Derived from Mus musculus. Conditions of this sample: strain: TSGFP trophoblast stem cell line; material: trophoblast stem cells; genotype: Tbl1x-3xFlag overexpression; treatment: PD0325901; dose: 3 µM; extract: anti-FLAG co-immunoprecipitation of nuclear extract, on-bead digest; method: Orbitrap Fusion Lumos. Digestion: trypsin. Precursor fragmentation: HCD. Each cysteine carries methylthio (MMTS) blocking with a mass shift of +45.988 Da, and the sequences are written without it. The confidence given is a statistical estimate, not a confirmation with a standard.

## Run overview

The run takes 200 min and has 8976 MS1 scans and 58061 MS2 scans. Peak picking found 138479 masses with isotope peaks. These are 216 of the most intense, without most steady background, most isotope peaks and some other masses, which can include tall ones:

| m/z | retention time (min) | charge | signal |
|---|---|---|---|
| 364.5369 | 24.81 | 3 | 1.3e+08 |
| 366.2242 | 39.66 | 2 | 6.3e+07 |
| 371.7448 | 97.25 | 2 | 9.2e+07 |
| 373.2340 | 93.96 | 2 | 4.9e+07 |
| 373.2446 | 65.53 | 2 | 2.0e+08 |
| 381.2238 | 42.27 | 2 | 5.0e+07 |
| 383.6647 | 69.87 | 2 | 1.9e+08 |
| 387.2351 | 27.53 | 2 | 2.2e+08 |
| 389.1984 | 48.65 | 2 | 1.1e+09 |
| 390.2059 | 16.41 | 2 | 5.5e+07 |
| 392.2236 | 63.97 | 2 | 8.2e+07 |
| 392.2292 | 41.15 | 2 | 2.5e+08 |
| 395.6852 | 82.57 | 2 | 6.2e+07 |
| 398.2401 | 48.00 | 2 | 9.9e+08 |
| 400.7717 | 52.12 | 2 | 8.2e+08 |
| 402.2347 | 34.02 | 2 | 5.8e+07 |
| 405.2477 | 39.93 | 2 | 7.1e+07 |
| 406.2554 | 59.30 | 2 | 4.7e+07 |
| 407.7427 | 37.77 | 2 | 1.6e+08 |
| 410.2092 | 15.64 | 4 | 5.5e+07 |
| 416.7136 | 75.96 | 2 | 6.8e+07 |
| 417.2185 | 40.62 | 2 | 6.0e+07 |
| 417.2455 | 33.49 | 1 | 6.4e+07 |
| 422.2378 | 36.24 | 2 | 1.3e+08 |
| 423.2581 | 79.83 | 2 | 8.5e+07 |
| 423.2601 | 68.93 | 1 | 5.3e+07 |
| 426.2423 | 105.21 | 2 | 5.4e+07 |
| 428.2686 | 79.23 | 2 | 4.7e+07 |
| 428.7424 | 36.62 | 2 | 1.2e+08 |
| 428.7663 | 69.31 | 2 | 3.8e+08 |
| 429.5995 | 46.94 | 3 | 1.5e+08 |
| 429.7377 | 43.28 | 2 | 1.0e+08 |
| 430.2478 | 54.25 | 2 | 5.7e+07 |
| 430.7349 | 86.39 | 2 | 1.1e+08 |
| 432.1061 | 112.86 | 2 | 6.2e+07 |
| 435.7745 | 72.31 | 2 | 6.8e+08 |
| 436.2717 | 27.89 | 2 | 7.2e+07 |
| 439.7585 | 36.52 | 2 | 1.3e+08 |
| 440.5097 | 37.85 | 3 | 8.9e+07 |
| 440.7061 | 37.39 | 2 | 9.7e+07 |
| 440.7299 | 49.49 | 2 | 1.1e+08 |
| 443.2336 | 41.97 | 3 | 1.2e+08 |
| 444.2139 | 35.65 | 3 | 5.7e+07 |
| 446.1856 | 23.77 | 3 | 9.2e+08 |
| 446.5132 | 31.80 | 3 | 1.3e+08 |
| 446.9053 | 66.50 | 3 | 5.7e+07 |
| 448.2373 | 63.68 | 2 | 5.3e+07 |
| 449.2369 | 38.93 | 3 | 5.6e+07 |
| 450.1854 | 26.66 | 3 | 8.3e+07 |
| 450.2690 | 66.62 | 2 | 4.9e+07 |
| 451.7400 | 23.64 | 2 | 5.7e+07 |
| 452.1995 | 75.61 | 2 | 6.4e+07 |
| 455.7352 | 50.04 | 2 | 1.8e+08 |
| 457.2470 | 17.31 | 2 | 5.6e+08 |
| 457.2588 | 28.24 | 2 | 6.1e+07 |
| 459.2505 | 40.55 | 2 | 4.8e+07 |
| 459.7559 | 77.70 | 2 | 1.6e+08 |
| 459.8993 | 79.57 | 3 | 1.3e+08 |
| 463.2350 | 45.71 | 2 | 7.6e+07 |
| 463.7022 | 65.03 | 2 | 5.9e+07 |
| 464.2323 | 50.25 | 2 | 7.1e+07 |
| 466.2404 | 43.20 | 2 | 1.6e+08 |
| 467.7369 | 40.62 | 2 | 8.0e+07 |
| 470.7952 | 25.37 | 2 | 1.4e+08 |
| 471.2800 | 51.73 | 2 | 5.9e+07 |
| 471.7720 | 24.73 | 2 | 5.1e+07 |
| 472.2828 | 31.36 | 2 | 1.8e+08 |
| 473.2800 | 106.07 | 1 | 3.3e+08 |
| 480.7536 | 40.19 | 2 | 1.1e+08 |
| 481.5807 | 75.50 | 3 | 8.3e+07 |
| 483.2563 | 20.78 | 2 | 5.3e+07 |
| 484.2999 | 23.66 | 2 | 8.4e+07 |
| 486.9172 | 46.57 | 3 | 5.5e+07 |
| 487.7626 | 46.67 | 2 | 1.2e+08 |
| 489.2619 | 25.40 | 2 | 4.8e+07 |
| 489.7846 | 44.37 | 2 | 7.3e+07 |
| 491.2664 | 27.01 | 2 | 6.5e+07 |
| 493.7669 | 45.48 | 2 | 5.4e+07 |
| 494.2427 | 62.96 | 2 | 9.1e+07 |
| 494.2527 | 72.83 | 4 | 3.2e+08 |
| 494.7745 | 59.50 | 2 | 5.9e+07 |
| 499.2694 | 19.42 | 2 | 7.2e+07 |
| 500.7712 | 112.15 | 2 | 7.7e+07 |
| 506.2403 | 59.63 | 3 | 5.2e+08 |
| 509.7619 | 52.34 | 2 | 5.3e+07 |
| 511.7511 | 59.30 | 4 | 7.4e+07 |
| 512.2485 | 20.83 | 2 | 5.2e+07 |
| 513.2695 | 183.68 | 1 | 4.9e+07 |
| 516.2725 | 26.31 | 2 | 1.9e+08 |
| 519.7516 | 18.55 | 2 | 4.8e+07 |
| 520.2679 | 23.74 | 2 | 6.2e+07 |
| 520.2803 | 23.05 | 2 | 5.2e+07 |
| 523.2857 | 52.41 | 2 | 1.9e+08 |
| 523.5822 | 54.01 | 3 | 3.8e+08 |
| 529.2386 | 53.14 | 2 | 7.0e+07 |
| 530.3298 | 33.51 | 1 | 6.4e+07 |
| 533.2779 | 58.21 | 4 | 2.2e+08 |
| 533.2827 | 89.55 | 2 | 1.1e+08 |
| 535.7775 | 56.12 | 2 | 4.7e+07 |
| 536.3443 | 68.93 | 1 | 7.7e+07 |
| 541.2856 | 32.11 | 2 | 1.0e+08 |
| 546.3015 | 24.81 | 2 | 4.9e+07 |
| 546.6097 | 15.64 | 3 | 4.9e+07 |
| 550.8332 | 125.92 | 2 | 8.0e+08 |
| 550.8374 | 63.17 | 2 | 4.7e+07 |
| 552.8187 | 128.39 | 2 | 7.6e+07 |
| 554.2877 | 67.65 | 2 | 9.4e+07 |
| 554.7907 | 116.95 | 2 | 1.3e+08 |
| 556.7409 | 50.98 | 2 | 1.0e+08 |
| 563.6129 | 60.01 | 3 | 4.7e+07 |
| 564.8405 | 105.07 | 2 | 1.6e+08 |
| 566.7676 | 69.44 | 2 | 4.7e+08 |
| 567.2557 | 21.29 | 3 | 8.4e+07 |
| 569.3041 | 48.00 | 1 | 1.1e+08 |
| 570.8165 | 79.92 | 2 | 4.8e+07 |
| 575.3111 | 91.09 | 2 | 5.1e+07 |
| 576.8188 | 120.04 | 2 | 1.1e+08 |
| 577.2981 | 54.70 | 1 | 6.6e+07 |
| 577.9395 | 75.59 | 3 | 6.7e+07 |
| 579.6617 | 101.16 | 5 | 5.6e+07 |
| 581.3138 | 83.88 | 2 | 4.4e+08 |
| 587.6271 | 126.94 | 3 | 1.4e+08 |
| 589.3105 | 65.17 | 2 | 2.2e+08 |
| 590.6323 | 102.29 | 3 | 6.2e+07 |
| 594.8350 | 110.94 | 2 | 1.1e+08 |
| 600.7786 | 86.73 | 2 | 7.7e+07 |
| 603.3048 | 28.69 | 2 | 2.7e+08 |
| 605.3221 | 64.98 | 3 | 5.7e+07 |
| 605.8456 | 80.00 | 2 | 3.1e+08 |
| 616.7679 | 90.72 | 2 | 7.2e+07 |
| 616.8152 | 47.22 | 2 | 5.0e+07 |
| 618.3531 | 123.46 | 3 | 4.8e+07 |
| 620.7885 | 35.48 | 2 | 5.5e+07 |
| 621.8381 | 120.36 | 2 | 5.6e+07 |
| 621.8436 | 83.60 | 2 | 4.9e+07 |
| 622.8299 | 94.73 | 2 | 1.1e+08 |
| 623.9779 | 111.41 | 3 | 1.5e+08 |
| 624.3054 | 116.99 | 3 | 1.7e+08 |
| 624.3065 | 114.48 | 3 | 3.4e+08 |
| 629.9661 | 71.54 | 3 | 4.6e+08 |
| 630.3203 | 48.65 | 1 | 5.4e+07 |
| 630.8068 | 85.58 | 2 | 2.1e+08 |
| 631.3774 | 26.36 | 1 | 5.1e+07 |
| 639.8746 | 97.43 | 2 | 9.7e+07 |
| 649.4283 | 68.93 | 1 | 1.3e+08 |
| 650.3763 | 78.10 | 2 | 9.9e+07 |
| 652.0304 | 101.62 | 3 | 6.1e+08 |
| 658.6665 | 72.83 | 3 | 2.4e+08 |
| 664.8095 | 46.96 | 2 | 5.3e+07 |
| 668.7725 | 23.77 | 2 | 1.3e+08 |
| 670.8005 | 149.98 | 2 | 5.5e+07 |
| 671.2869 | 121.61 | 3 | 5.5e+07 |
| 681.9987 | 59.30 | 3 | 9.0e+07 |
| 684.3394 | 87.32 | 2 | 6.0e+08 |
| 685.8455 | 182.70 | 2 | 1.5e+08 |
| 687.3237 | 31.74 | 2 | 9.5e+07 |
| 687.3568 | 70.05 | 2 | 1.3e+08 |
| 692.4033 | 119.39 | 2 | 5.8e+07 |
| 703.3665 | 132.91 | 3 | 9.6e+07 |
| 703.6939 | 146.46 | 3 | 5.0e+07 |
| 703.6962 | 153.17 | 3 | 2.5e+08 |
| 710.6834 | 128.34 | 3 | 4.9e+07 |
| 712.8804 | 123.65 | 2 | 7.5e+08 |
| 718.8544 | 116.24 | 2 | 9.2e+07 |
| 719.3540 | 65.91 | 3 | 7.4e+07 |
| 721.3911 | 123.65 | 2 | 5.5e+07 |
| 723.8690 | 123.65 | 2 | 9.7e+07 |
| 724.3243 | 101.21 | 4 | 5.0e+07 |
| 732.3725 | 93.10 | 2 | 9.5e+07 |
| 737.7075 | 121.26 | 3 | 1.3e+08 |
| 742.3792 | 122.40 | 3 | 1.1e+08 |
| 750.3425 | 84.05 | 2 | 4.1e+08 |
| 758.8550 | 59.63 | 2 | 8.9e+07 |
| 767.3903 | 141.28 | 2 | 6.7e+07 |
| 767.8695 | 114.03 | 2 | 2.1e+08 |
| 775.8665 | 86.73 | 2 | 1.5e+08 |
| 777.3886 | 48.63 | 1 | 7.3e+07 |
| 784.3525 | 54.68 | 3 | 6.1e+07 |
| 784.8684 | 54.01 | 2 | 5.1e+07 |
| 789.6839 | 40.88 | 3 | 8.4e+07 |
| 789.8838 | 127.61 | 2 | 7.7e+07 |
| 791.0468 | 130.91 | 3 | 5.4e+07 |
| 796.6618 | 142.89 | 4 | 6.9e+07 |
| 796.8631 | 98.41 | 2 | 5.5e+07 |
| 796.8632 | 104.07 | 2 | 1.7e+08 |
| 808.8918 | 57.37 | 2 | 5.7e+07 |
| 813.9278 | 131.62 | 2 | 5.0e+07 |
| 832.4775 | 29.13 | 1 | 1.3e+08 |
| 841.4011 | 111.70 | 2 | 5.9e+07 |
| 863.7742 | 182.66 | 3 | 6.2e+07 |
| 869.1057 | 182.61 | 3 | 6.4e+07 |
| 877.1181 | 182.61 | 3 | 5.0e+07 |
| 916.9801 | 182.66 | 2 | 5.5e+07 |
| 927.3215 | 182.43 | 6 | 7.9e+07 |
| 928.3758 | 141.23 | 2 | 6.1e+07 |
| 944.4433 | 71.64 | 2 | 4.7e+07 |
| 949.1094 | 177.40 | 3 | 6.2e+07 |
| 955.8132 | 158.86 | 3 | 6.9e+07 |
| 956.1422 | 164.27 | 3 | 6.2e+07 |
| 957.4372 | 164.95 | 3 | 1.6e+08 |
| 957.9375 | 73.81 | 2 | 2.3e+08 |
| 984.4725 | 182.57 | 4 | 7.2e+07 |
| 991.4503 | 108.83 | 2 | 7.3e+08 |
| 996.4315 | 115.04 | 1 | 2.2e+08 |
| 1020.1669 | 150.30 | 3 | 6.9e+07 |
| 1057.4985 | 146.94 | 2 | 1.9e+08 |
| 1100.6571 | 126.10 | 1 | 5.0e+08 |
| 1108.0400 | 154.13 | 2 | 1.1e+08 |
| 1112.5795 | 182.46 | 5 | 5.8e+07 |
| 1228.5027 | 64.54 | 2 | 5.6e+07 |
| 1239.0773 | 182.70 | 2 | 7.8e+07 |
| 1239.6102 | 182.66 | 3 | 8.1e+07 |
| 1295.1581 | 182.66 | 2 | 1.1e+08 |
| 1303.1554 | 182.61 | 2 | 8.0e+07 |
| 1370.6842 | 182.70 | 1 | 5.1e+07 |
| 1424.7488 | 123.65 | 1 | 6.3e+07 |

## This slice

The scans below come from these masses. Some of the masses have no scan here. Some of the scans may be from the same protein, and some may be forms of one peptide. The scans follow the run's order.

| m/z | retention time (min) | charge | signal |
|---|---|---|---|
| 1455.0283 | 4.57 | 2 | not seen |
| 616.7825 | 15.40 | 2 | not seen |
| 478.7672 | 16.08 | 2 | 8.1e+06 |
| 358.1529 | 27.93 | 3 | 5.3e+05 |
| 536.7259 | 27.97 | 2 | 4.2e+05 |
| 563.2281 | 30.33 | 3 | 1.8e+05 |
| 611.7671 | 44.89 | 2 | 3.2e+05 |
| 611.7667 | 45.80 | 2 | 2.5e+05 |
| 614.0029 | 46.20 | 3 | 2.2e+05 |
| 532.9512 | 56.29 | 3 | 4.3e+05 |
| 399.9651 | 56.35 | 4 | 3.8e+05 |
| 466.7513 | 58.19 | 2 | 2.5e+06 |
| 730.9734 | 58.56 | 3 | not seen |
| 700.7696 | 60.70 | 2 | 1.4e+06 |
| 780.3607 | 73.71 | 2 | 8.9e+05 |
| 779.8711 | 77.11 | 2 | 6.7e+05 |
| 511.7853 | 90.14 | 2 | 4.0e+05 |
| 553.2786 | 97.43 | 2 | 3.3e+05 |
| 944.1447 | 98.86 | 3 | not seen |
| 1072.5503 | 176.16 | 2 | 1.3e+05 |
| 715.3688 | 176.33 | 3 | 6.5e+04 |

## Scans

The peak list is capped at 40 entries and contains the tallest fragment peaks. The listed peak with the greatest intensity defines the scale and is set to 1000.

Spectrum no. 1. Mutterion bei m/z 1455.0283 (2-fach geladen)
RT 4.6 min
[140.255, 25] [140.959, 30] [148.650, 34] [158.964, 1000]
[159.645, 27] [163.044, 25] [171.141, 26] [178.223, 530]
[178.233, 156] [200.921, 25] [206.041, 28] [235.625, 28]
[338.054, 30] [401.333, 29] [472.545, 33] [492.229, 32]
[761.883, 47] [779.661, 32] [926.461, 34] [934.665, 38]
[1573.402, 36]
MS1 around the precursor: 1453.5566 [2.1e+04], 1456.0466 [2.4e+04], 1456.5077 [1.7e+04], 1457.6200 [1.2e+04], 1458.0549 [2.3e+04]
Labelled peaks: none
Peptide matches: unknown

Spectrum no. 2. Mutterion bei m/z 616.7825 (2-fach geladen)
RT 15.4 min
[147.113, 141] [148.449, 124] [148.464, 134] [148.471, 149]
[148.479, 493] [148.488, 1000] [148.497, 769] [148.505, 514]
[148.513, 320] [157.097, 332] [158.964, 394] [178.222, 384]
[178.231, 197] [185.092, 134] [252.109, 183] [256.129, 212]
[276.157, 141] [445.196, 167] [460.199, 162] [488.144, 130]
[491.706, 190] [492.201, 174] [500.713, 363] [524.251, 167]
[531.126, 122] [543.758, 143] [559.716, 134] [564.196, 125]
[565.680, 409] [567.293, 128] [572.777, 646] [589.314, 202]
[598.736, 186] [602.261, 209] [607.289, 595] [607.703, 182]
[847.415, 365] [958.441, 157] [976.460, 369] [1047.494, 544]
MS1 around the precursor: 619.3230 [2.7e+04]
Labelled peaks: none
Peptide matches: not identified

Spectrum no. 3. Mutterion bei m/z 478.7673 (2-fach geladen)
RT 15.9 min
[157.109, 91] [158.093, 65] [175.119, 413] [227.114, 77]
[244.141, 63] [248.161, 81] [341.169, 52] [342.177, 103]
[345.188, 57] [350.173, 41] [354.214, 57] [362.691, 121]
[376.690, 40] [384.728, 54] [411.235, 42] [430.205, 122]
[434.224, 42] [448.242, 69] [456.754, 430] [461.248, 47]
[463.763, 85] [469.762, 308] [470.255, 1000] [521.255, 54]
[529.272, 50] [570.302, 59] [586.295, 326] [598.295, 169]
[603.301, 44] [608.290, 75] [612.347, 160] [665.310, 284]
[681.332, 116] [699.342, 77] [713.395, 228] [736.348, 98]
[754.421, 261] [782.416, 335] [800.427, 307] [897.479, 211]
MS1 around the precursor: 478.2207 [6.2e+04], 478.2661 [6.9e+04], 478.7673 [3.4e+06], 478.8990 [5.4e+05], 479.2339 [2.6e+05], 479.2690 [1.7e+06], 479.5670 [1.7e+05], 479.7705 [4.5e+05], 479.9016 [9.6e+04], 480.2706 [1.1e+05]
Labelled peaks:
y1 +R: 175.119
y6: 612.347
y7 +T: 713.395
y8 +S: 800.427
b2 +RS: 244.141
b3 +T: 345.188
b5 +PS: 529.272
b6 +G: 586.295
b7(2+) +P: 342.177
b8 +V: 782.416
y1-H2O: 157.109
y1-NH3: 158.093
y3-NH3: 354.214
y4-NH3: 411.235
b2-NH3: 227.114
a8: 754.421
prec-H2O(2+): 469.762
prec-NH3(2+): 470.255
Peptide matches:
1. RSTPSGPVR (99%)
Protein: RNA binding motif protein, X-linked-like-1 (Rbmxl1, Q91VM5)

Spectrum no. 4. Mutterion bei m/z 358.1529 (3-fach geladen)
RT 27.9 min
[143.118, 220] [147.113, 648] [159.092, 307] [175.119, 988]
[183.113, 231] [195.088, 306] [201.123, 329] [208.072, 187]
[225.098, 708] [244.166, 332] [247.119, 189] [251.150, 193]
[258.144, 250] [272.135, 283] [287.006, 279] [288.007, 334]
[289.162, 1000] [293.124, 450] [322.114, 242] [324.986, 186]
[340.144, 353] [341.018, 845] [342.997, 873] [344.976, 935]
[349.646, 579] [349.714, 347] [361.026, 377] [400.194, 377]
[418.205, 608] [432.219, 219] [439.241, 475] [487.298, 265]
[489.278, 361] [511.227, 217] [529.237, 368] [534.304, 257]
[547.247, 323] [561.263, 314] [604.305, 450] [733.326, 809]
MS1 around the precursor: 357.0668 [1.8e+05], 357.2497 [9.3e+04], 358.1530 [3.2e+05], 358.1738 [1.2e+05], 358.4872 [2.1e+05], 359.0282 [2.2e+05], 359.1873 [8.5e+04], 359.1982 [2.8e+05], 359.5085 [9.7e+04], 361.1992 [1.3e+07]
Labelled peaks:
y1 +R: 175.119
y2 +N: 289.162
y3 +E: 418.205
y4 +E: 547.247
y5 +W: 733.326
y2-NH3: 272.135
y3-H2O: 400.194
y4-H2O: 529.237
b3-H2O: 322.114
W immonium: 159.092
Peptide matches:
1. DSHWEENR (99%)
Protein: SR-related CTD-associated factor 11 (Scaf11, E9PZM7)

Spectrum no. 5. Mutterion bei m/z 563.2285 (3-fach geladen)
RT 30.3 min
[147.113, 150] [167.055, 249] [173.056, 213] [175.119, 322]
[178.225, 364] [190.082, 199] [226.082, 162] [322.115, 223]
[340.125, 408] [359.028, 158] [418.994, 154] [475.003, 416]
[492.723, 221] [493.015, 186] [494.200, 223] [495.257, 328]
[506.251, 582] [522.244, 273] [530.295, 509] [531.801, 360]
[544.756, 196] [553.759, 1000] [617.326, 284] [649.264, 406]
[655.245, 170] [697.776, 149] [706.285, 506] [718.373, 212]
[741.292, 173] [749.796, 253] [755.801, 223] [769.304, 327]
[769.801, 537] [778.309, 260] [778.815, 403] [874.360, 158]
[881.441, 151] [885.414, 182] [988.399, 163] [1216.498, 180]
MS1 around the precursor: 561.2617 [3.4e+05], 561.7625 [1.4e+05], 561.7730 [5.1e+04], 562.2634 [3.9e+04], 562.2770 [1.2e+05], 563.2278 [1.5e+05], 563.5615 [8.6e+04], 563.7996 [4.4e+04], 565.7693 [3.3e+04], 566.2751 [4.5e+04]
Labelled peaks:
y2 +GN: 190.082
b3 +DSH: 340.125
b5 +WE: 655.245
b10(2+): 649.264
b11(2+) +N: 706.285
b12(2+) +S: 749.796
b13(2+) +G: 778.309
y2-NH3: 173.056
b3-H2O: 322.115
b11-NH3(2+): 697.776
b12-NH3(2+): 741.292
b13-H2O(2+): 769.304
b13-NH3(2+): 769.801
b13(2+) iso1: 778.815
Peptide matches:
1. DSHWEENRNENSGN (90%)
Protein: SR-related CTD-associated factor 11 (Scaf11, E9PZM7)

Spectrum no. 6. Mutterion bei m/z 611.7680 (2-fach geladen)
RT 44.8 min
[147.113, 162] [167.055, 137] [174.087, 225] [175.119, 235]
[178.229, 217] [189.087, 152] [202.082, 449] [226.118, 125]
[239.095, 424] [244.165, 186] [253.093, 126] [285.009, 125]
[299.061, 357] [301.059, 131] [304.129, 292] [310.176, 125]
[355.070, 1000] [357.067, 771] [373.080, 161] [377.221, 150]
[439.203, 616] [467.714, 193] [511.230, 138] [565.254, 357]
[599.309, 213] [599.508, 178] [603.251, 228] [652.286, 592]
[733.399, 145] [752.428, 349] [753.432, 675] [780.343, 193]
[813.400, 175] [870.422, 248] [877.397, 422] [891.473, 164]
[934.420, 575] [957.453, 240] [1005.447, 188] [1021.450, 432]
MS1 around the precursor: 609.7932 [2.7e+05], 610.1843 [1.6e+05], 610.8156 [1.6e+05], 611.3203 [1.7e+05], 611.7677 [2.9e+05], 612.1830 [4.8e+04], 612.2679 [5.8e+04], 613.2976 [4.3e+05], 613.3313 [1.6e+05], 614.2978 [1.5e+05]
Labelled peaks:
y1 +R: 175.119
y4 +GWM[Oxidation]: 565.254
y5 +S: 652.286
y6 +Q: 780.343
y7 +P: 877.397
y7(2+): 439.203
y8 +G: 934.420
y8(2+): 467.714
y9 +S: 1021.450
y9(2+): 511.230
b2 +NS: 202.082
y7-CH4SO: 813.400
y8-CH4SO: 870.422
y9-CH4SO: 957.453
a2: 174.087
prec-NH3(2+): 603.251
Peptide matches:
1. NSSGPQSGWM[Oxidation]R (99%)
Protein: SR-related CTD-associated factor 11 (Scaf11, E9PZM7)

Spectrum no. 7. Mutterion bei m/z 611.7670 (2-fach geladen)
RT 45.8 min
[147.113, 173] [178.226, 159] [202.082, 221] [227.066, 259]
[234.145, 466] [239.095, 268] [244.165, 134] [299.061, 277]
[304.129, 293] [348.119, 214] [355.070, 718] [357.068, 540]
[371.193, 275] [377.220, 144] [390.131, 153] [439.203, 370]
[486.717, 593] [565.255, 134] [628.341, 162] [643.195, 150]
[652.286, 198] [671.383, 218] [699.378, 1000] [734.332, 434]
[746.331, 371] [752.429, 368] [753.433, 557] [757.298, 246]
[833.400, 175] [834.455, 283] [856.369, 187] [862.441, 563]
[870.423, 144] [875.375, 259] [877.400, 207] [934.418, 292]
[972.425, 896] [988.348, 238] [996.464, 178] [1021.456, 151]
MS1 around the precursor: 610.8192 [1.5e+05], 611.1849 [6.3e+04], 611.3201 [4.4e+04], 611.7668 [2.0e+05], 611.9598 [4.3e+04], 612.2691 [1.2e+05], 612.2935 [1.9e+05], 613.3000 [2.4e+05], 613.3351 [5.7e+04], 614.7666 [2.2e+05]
Same precursor as scan 6. The peaks in common include that scan's b2, y4, y5, y7, y7(2+), y8 and y9.
Labelled peaks:
y4: 565.255
y5 +S: 652.286
y7 +PQ: 877.400
y7(2+): 439.203
y8 +G: 934.418
y9 +S: 1021.456
b2 +NS: 202.082
y8-CH4SO: 870.423
Peptide matches:
1. NSSGPQSGWM[Oxidation]R (90%)
Protein: SR-related CTD-associated factor 11 (Scaf11, E9PZM7)
Likely co-fragmented peptide: RVEAATAYPEGENSPDK (3+), giving y1 147.113, b6 628.341, b7 699.378, y7 746.331, b8 862.441, y8 875.375, y9 972.425

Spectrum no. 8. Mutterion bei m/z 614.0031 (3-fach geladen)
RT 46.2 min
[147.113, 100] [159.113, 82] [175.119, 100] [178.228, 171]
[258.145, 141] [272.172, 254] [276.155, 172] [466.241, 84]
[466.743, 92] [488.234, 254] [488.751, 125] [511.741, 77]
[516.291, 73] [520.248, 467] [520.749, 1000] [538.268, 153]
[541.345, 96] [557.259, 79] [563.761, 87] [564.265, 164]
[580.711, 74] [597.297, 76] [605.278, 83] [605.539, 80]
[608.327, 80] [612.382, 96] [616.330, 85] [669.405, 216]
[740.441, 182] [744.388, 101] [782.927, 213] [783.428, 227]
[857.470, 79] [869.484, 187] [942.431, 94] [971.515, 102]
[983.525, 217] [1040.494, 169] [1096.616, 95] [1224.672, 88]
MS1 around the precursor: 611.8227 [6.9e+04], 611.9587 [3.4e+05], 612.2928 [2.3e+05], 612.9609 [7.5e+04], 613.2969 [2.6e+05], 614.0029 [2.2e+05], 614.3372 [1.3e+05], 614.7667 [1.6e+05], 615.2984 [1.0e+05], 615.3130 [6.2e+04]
Labelled peaks:
y1 +K: 147.113
y2 +E: 276.155
y4 +PD: 488.234
y5 +K: 616.330
y6 +Q: 744.388
y7 +I: 857.470
y8 +N: 971.515
b5: 541.345
b6 +A: 612.382
b7 +G: 669.405
b8 +A: 740.441
b9 +E: 869.484
b10 +N: 983.525
b11 +I: 1096.616
b12 +Q: 1224.672
b15(2+) +KPD: 782.927
y2-H2O: 258.145
prec-NH3(3+): 608.327
b15(2+) iso1: 783.428
Peptide matches:
1. RIVTAAGAENIQKPDEK (99%)
Protein: Sister chromatid cohesion protein PDS5 homolog A (Pds5a, Q6A026)

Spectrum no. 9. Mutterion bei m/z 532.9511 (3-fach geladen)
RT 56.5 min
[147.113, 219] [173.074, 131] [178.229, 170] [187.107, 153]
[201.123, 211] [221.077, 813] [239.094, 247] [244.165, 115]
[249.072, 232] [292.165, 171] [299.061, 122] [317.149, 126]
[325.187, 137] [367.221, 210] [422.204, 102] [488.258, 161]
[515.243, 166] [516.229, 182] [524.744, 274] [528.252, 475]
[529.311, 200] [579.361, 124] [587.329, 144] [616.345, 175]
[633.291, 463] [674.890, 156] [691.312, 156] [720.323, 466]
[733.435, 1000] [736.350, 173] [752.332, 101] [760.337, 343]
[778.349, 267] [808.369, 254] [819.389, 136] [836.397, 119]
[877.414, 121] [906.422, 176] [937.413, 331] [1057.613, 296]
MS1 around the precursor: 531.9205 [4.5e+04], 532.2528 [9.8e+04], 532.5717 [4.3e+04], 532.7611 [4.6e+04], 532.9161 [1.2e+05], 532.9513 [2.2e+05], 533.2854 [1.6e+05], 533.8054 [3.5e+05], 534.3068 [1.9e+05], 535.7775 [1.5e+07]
Labelled peaks:
y1 +K: 147.113
y5: 579.361
y7 +PG: 733.435
y7(2+): 367.221
y10 +PVQ: 1057.613
y10(2+): 529.311
y12(2+) +YK: 674.890
b2 +CV: 249.072
b6: 736.350
a2: 221.077
int(PVQ): 325.187
int(PGPHV): 488.258
int(PGPHVV): 587.329
Peptide matches:
1. CVYKPVQPGPHVVK (90%)
Protein: Filamin-B (Flnb, Q80X90)
Likely co-fragmented peptide: RQNEYSVSPEEMK (3+), giving b4 528.252, y5 633.291, b5 691.312, y6 720.323, b6 778.349, y7 819.389, b7 877.414, y8 906.422

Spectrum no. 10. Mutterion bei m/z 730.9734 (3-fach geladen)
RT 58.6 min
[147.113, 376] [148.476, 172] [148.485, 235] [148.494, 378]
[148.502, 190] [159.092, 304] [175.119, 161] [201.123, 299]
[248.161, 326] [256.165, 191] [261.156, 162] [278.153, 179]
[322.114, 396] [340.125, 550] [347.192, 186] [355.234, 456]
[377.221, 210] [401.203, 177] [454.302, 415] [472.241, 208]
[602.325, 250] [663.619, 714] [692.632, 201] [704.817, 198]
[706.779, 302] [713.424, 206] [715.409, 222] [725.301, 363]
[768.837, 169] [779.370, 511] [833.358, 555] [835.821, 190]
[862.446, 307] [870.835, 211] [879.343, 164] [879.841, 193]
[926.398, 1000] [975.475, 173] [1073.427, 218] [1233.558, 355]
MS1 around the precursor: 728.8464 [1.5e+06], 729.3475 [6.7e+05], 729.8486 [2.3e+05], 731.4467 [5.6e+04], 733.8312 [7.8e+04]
Labelled peaks:
y1 +K: 147.113
y2 +T: 248.161
y7: 779.370
y13(2+): 768.837
y14(2+) +E: 833.358
y15(2+) +W: 926.398
y16(3+) +H: 663.619
y17(3+) +S: 692.632
b3 +DSH: 340.125
b11(2+): 706.779
b14(2+) +SGN: 835.821
b15(2+) +S: 879.343
b3-H2O: 322.114
b15-NH3(2+): 870.835
prec-NH3(3+): 725.301
W immonium: 159.092
b15(2+) iso1: 879.841
Peptide matches:
1. DSHWEENRNEN[Deamidated]SGNSWTK (50%)
2. DSHWEENRN[Deamidated]ENSGNSWTK (25%)
3. DSHWEEN[Deamidated]RNENSGNSWTK (15%)
Positional isomers that this scan does not fully resolve.
Protein: SR-related CTD-associated factor 11 (Scaf11, E9PZM7)

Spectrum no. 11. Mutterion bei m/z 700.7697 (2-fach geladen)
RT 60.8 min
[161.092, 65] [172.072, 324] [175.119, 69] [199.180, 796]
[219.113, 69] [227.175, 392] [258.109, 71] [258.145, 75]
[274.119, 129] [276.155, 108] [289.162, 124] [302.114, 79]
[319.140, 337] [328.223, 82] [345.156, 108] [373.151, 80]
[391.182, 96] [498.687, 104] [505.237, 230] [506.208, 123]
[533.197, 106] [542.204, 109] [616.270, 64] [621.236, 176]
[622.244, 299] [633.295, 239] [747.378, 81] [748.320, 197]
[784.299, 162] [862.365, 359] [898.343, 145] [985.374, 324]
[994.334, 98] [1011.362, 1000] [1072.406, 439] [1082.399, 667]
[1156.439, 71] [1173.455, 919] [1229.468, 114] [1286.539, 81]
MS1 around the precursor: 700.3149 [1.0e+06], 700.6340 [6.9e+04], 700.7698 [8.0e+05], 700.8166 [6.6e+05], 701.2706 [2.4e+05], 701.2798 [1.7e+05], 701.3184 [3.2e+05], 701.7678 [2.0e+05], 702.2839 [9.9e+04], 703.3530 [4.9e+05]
Labelled peaks:
y1 +R: 175.119
y2 +N: 289.162
y4 +SE: 505.237
y5 +Q: 633.295
y6 +D: 748.320
y7 +N: 862.365
y8 +C: 1011.362
y9 +A: 1082.399
y10 +F: 1229.468
b2 +GN: 172.072
b3 +F: 319.140
y5-NH3: 616.270
y8-NH3: 994.334
b3-NH3: 302.114
b4-NH3: 373.151
int(FA): 219.113
Peptide matches:
1. GNFACNDQSENR (99%)
Protein: SR-related CTD-associated factor 11 (Scaf11, E9PZM7)

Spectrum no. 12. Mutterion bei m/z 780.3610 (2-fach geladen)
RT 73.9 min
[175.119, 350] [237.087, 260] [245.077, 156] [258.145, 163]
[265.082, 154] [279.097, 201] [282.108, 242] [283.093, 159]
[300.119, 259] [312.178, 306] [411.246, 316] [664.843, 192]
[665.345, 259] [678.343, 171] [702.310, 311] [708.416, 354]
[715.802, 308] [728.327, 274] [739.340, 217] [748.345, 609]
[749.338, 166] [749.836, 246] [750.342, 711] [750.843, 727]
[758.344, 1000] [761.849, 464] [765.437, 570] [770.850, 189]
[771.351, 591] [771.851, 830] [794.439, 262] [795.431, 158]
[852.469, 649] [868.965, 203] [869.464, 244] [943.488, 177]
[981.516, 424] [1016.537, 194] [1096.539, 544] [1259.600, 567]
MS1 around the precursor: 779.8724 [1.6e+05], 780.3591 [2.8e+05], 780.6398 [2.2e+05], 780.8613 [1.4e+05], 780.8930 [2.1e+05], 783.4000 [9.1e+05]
Labelled peaks:
y10: 1016.537
y13(2+) +PSQ[Deamidated]: 665.345
y2-NH3: 258.145
a3: 300.119
prec-H2O(2+): 771.351
prec-NH3(2+): 771.851
Peptide matches:
1. DDPSQ[Deamidated]SANVLGEAQK (35%)
Protein: Immunoglobulin G-binding protein A (spa, P38507, Staphylococcus aureus), a common contaminant, if the peptide is right

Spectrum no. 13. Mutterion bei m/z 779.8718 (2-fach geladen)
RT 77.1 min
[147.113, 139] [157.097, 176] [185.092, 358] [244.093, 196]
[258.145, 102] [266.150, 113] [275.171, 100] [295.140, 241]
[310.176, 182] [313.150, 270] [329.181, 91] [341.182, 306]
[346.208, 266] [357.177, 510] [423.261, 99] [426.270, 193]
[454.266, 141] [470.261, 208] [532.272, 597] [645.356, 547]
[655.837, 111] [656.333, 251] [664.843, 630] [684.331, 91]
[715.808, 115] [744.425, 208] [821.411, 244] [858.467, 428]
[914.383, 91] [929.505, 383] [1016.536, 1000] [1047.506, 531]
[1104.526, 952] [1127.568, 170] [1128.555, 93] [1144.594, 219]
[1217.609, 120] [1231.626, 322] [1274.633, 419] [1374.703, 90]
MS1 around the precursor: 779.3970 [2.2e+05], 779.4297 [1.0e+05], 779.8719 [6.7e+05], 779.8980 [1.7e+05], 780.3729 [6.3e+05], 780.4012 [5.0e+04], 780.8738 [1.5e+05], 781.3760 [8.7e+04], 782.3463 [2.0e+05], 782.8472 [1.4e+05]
Labelled peaks:
y1 +K: 147.113
y2 +Q: 275.171
y3 +A: 346.208
y5 +GE: 532.272
y6 +L: 645.356
y7 +V: 744.425
y8 +N: 858.467
y9 +A: 929.505
y10 +S: 1016.536
y11 +Q: 1144.594
y12 +S: 1231.626
y13(2+) +P: 664.843
b9: 914.383
y2-NH3: 258.145
y3-NH3: 329.181
y11-NH3: 1127.568
y13-H2O(2+): 655.837
y13-NH3(2+): 656.333
int(PSQ-H2O): 295.140
int(PSQ): 313.150
Peptide matches:
1. DDPSQSANVLGEAQK (99%)
Protein: Immunoglobulin G-binding protein A (spa, P38507, Staphylococcus aureus), a common contaminant
Likely co-fragmented peptide: SPVGLGPEGVSSASSAR (2+), giving b2 185.092, b4 341.182, b5 454.266, y9 821.411, y11 1047.506, y12 1104.526, y13 1217.609, y14 1274.633

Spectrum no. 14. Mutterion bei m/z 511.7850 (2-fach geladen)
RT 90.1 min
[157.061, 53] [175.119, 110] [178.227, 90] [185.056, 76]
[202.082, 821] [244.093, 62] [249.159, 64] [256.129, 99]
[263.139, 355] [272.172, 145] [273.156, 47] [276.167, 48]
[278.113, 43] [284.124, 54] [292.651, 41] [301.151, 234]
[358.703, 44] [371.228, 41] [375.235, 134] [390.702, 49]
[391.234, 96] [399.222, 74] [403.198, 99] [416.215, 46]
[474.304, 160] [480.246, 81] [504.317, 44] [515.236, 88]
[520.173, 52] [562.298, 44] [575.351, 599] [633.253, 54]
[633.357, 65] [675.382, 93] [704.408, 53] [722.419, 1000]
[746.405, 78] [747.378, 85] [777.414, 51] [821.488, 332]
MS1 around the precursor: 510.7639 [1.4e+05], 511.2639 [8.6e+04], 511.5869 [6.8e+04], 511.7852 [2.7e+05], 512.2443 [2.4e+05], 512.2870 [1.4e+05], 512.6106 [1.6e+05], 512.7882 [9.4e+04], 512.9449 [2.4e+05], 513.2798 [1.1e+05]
Labelled peaks:
y1 +R: 175.119
y2 +T: 276.167
y3 +V: 375.235
y4 +V: 474.304
y5 +T: 575.351
y6 +F: 722.419
y7 +V: 821.488
b2 +SN: 202.082
b3 +V: 301.151
y6-H2O: 704.408
b2-NH3: 185.056
b3-NH3: 284.124
a3: 273.156
Peptide matches:
1. SNVFTVVTR (99%)
Protein: Filamin-B (Flnb, Q80X90)

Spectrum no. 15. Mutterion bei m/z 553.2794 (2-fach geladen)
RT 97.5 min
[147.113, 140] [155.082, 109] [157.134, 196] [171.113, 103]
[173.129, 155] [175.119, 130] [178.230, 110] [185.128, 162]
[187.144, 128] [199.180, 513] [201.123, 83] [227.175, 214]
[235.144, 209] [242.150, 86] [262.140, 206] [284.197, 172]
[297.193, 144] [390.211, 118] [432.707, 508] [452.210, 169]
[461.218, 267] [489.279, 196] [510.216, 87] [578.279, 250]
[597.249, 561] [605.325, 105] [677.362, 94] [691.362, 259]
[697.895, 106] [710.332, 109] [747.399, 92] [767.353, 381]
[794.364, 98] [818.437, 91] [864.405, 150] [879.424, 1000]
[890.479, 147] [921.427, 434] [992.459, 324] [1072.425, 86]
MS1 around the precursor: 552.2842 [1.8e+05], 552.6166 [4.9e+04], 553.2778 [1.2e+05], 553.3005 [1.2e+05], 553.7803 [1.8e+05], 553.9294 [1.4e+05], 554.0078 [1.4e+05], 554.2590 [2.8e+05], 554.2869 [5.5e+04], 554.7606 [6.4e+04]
Labelled peaks:
y1 +R: 175.119
y4 +SCV: 510.216
y5 +S: 597.249
y6 +L: 710.332
y7 +G: 767.353
y8 +P: 864.405
y8(2+): 432.707
y9 +G: 921.427
y9(2+): 461.218
y10 +A: 992.459
b2 +IA: 185.128
b3 +G: 242.150
y9-H2O(2+): 452.210
a2: 157.134
int(GP): 155.082
int(GL): 171.113
int(LS-CO): 173.129
int(LS): 201.123
Peptide matches:
1. IAGPGLSSCVR (99%)
Protein: Filamin-B (Flnb, Q80X90)

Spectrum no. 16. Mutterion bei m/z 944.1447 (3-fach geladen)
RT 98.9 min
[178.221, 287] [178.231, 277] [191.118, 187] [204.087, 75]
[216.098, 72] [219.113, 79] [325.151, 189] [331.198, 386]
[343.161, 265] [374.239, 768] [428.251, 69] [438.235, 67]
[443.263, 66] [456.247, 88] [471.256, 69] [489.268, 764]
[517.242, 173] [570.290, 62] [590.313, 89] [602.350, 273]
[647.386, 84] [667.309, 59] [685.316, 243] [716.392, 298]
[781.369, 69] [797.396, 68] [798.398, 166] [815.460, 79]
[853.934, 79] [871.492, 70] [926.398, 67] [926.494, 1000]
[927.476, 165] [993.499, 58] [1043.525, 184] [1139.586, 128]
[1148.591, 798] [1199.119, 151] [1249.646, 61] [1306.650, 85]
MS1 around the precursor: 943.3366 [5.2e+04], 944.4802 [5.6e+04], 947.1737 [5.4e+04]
Labelled peaks:
y3 +PSK: 331.198
y6 +AST: 590.313
y9 +PAI: 871.492
y22(2+): 1043.525
y24(2+) +PL: 1148.591
y25(2+) +T: 1199.119
y26(2+) +T: 1249.646
y27(2+) +N: 1306.650
b2 +AF: 219.113
y24-H2O(2+): 1139.586
b5-H2O: 517.242
a2: 191.118
int(TSGP): 343.161
int(PLTSG): 456.247
Peptide matches:
1. AFNTTPLTSGPRPGDSTSATPAIASTPSK (90%)
Protein: CDKN1A interacting zinc finger protein 1 (Ciz1, Q8VEH2)

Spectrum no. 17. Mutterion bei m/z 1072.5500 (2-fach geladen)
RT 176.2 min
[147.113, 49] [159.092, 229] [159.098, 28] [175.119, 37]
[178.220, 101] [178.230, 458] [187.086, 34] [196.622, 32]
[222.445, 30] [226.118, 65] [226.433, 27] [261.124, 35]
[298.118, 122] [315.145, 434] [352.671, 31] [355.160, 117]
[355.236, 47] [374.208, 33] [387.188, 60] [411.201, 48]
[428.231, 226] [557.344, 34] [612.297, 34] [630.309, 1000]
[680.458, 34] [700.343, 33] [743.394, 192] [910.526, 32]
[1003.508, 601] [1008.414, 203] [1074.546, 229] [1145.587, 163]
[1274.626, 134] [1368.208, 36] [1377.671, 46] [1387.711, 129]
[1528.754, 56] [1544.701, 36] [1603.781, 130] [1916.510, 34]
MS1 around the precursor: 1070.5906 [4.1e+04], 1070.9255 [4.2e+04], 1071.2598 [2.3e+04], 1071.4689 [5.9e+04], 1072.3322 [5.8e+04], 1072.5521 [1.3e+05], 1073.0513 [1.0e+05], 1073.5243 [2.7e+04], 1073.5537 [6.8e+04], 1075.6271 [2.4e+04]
Labelled peaks:
y1 +K: 147.113
y5: 630.309
y6 +L: 743.394
y8 +PY: 1003.508
y9 +A: 1074.546
y10 +A: 1145.587
y11 +E: 1274.626
y12 +L: 1387.711
y14 +SE: 1603.781
b2 +WQ: 315.145
b3 +L: 428.231
y3-H2O: 387.188
y5-H2O: 612.297
b2-NH3: 298.118
b3-NH3: 411.201
int(PQ): 226.118
int(PY): 261.124
int(PQE): 355.160
int(QLL): 355.236
int(PYL): 374.208
W immonium: 159.092
Peptide matches:
1. WQLLSELEAAPYLPQEEK (99%)
Protein: General transcription factor 3C polypeptide 2 (Gtf3c2, Q8BL74)

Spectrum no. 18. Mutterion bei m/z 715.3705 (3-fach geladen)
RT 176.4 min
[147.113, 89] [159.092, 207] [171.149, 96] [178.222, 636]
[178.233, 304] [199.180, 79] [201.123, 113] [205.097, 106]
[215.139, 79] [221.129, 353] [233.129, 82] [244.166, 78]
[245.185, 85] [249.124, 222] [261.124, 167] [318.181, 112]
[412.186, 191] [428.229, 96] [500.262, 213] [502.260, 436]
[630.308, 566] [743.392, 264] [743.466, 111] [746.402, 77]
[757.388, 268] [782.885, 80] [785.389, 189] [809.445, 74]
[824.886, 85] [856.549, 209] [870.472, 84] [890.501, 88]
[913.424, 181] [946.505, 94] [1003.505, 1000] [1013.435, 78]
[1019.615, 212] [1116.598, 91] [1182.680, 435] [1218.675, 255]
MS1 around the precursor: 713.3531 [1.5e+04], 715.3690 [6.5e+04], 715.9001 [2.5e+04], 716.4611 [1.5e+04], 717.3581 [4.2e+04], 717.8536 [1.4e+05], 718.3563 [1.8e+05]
The same neutral mass as scan 17, at another charge and at about the same time. Shared peaks include scan 17's b3, y1, y5, y6 and y8.
Labelled peaks:
y1 +K: 147.113
y5: 630.308
y6 +L: 743.392
y8 +PY: 1003.505
y8(2+): 502.260
b3 +WQL: 428.229
b6 +LSE: 757.388
b7 +L: 870.472
W immonium: 159.092
Peptide matches:
1. WQLLSELEAAPYLPQEEK (90%)
Protein: General transcription factor 3C polypeptide 2 (Gtf3c2, Q8BL74)

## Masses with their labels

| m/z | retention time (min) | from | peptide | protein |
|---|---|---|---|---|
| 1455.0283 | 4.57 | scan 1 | unlabelled | - |
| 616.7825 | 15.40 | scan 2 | unlabelled | - |
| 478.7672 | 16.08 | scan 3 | RSTPSGPVR | Rbmxl1 |
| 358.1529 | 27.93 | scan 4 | DSHWEENR | Scaf11 |
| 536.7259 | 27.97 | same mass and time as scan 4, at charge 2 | DSHWEENR | Scaf11 |
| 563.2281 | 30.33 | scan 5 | DSHWEENRNENSGN | Scaf11 |
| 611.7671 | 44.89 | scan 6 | NSSGPQSGWM[Oxidation]R | Scaf11 |
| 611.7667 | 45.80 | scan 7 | NSSGPQSGWM[Oxidation]R | Scaf11 |
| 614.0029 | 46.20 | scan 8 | RIVTAAGAENIQKPDEK | Pds5a |
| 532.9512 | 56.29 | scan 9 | CVYKPVQPGPHVVK | Flnb |
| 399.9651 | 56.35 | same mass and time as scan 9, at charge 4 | CVYKPVQPGPHVVK | Flnb |
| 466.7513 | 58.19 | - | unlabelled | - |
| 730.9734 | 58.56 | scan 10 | DSHWEENRNEN[Deamidated]SGNSWTK (site uncertain) | Scaf11 |
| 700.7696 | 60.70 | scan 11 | GNFACNDQSENR | Scaf11 |
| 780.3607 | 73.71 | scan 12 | DDPSQ[Deamidated]SANVLGEAQK (only a guess) | spa of Staphylococcus aureus, a contaminant, if the peptide is right |
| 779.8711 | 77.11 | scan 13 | DDPSQSANVLGEAQK | spa of Staphylococcus aureus, a contaminant |
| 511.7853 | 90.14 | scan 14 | SNVFTVVTR | Flnb |
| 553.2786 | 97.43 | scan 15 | IAGPGLSSCVR | Flnb |
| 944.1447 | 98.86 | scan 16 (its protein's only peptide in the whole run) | AFNTTPLTSGPRPGDSTSATPAIASTPSK | Ciz1 (rests on one peptide) |
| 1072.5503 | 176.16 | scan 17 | WQLLSELEAAPYLPQEEK | Gtf3c2 |
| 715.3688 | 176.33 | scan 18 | WQLLSELEAAPYLPQEEK | Gtf3c2 |

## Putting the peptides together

- Scans 4, 5, 6, 7, 10 and 11: 5 peptides of SR-related CTD-associated factor 11 (Scaf11, E9PZM7). These scans cover residues 1069-1086, 1108-1119 and 1185-1195 of its 1456 residues.
- Scans 9, 14 and 15: 3 peptides of Filamin-B (Flnb, Q80X90). These scans cover residues 416-429, 1346-1354 and 1426-1436 of its 2602 residues.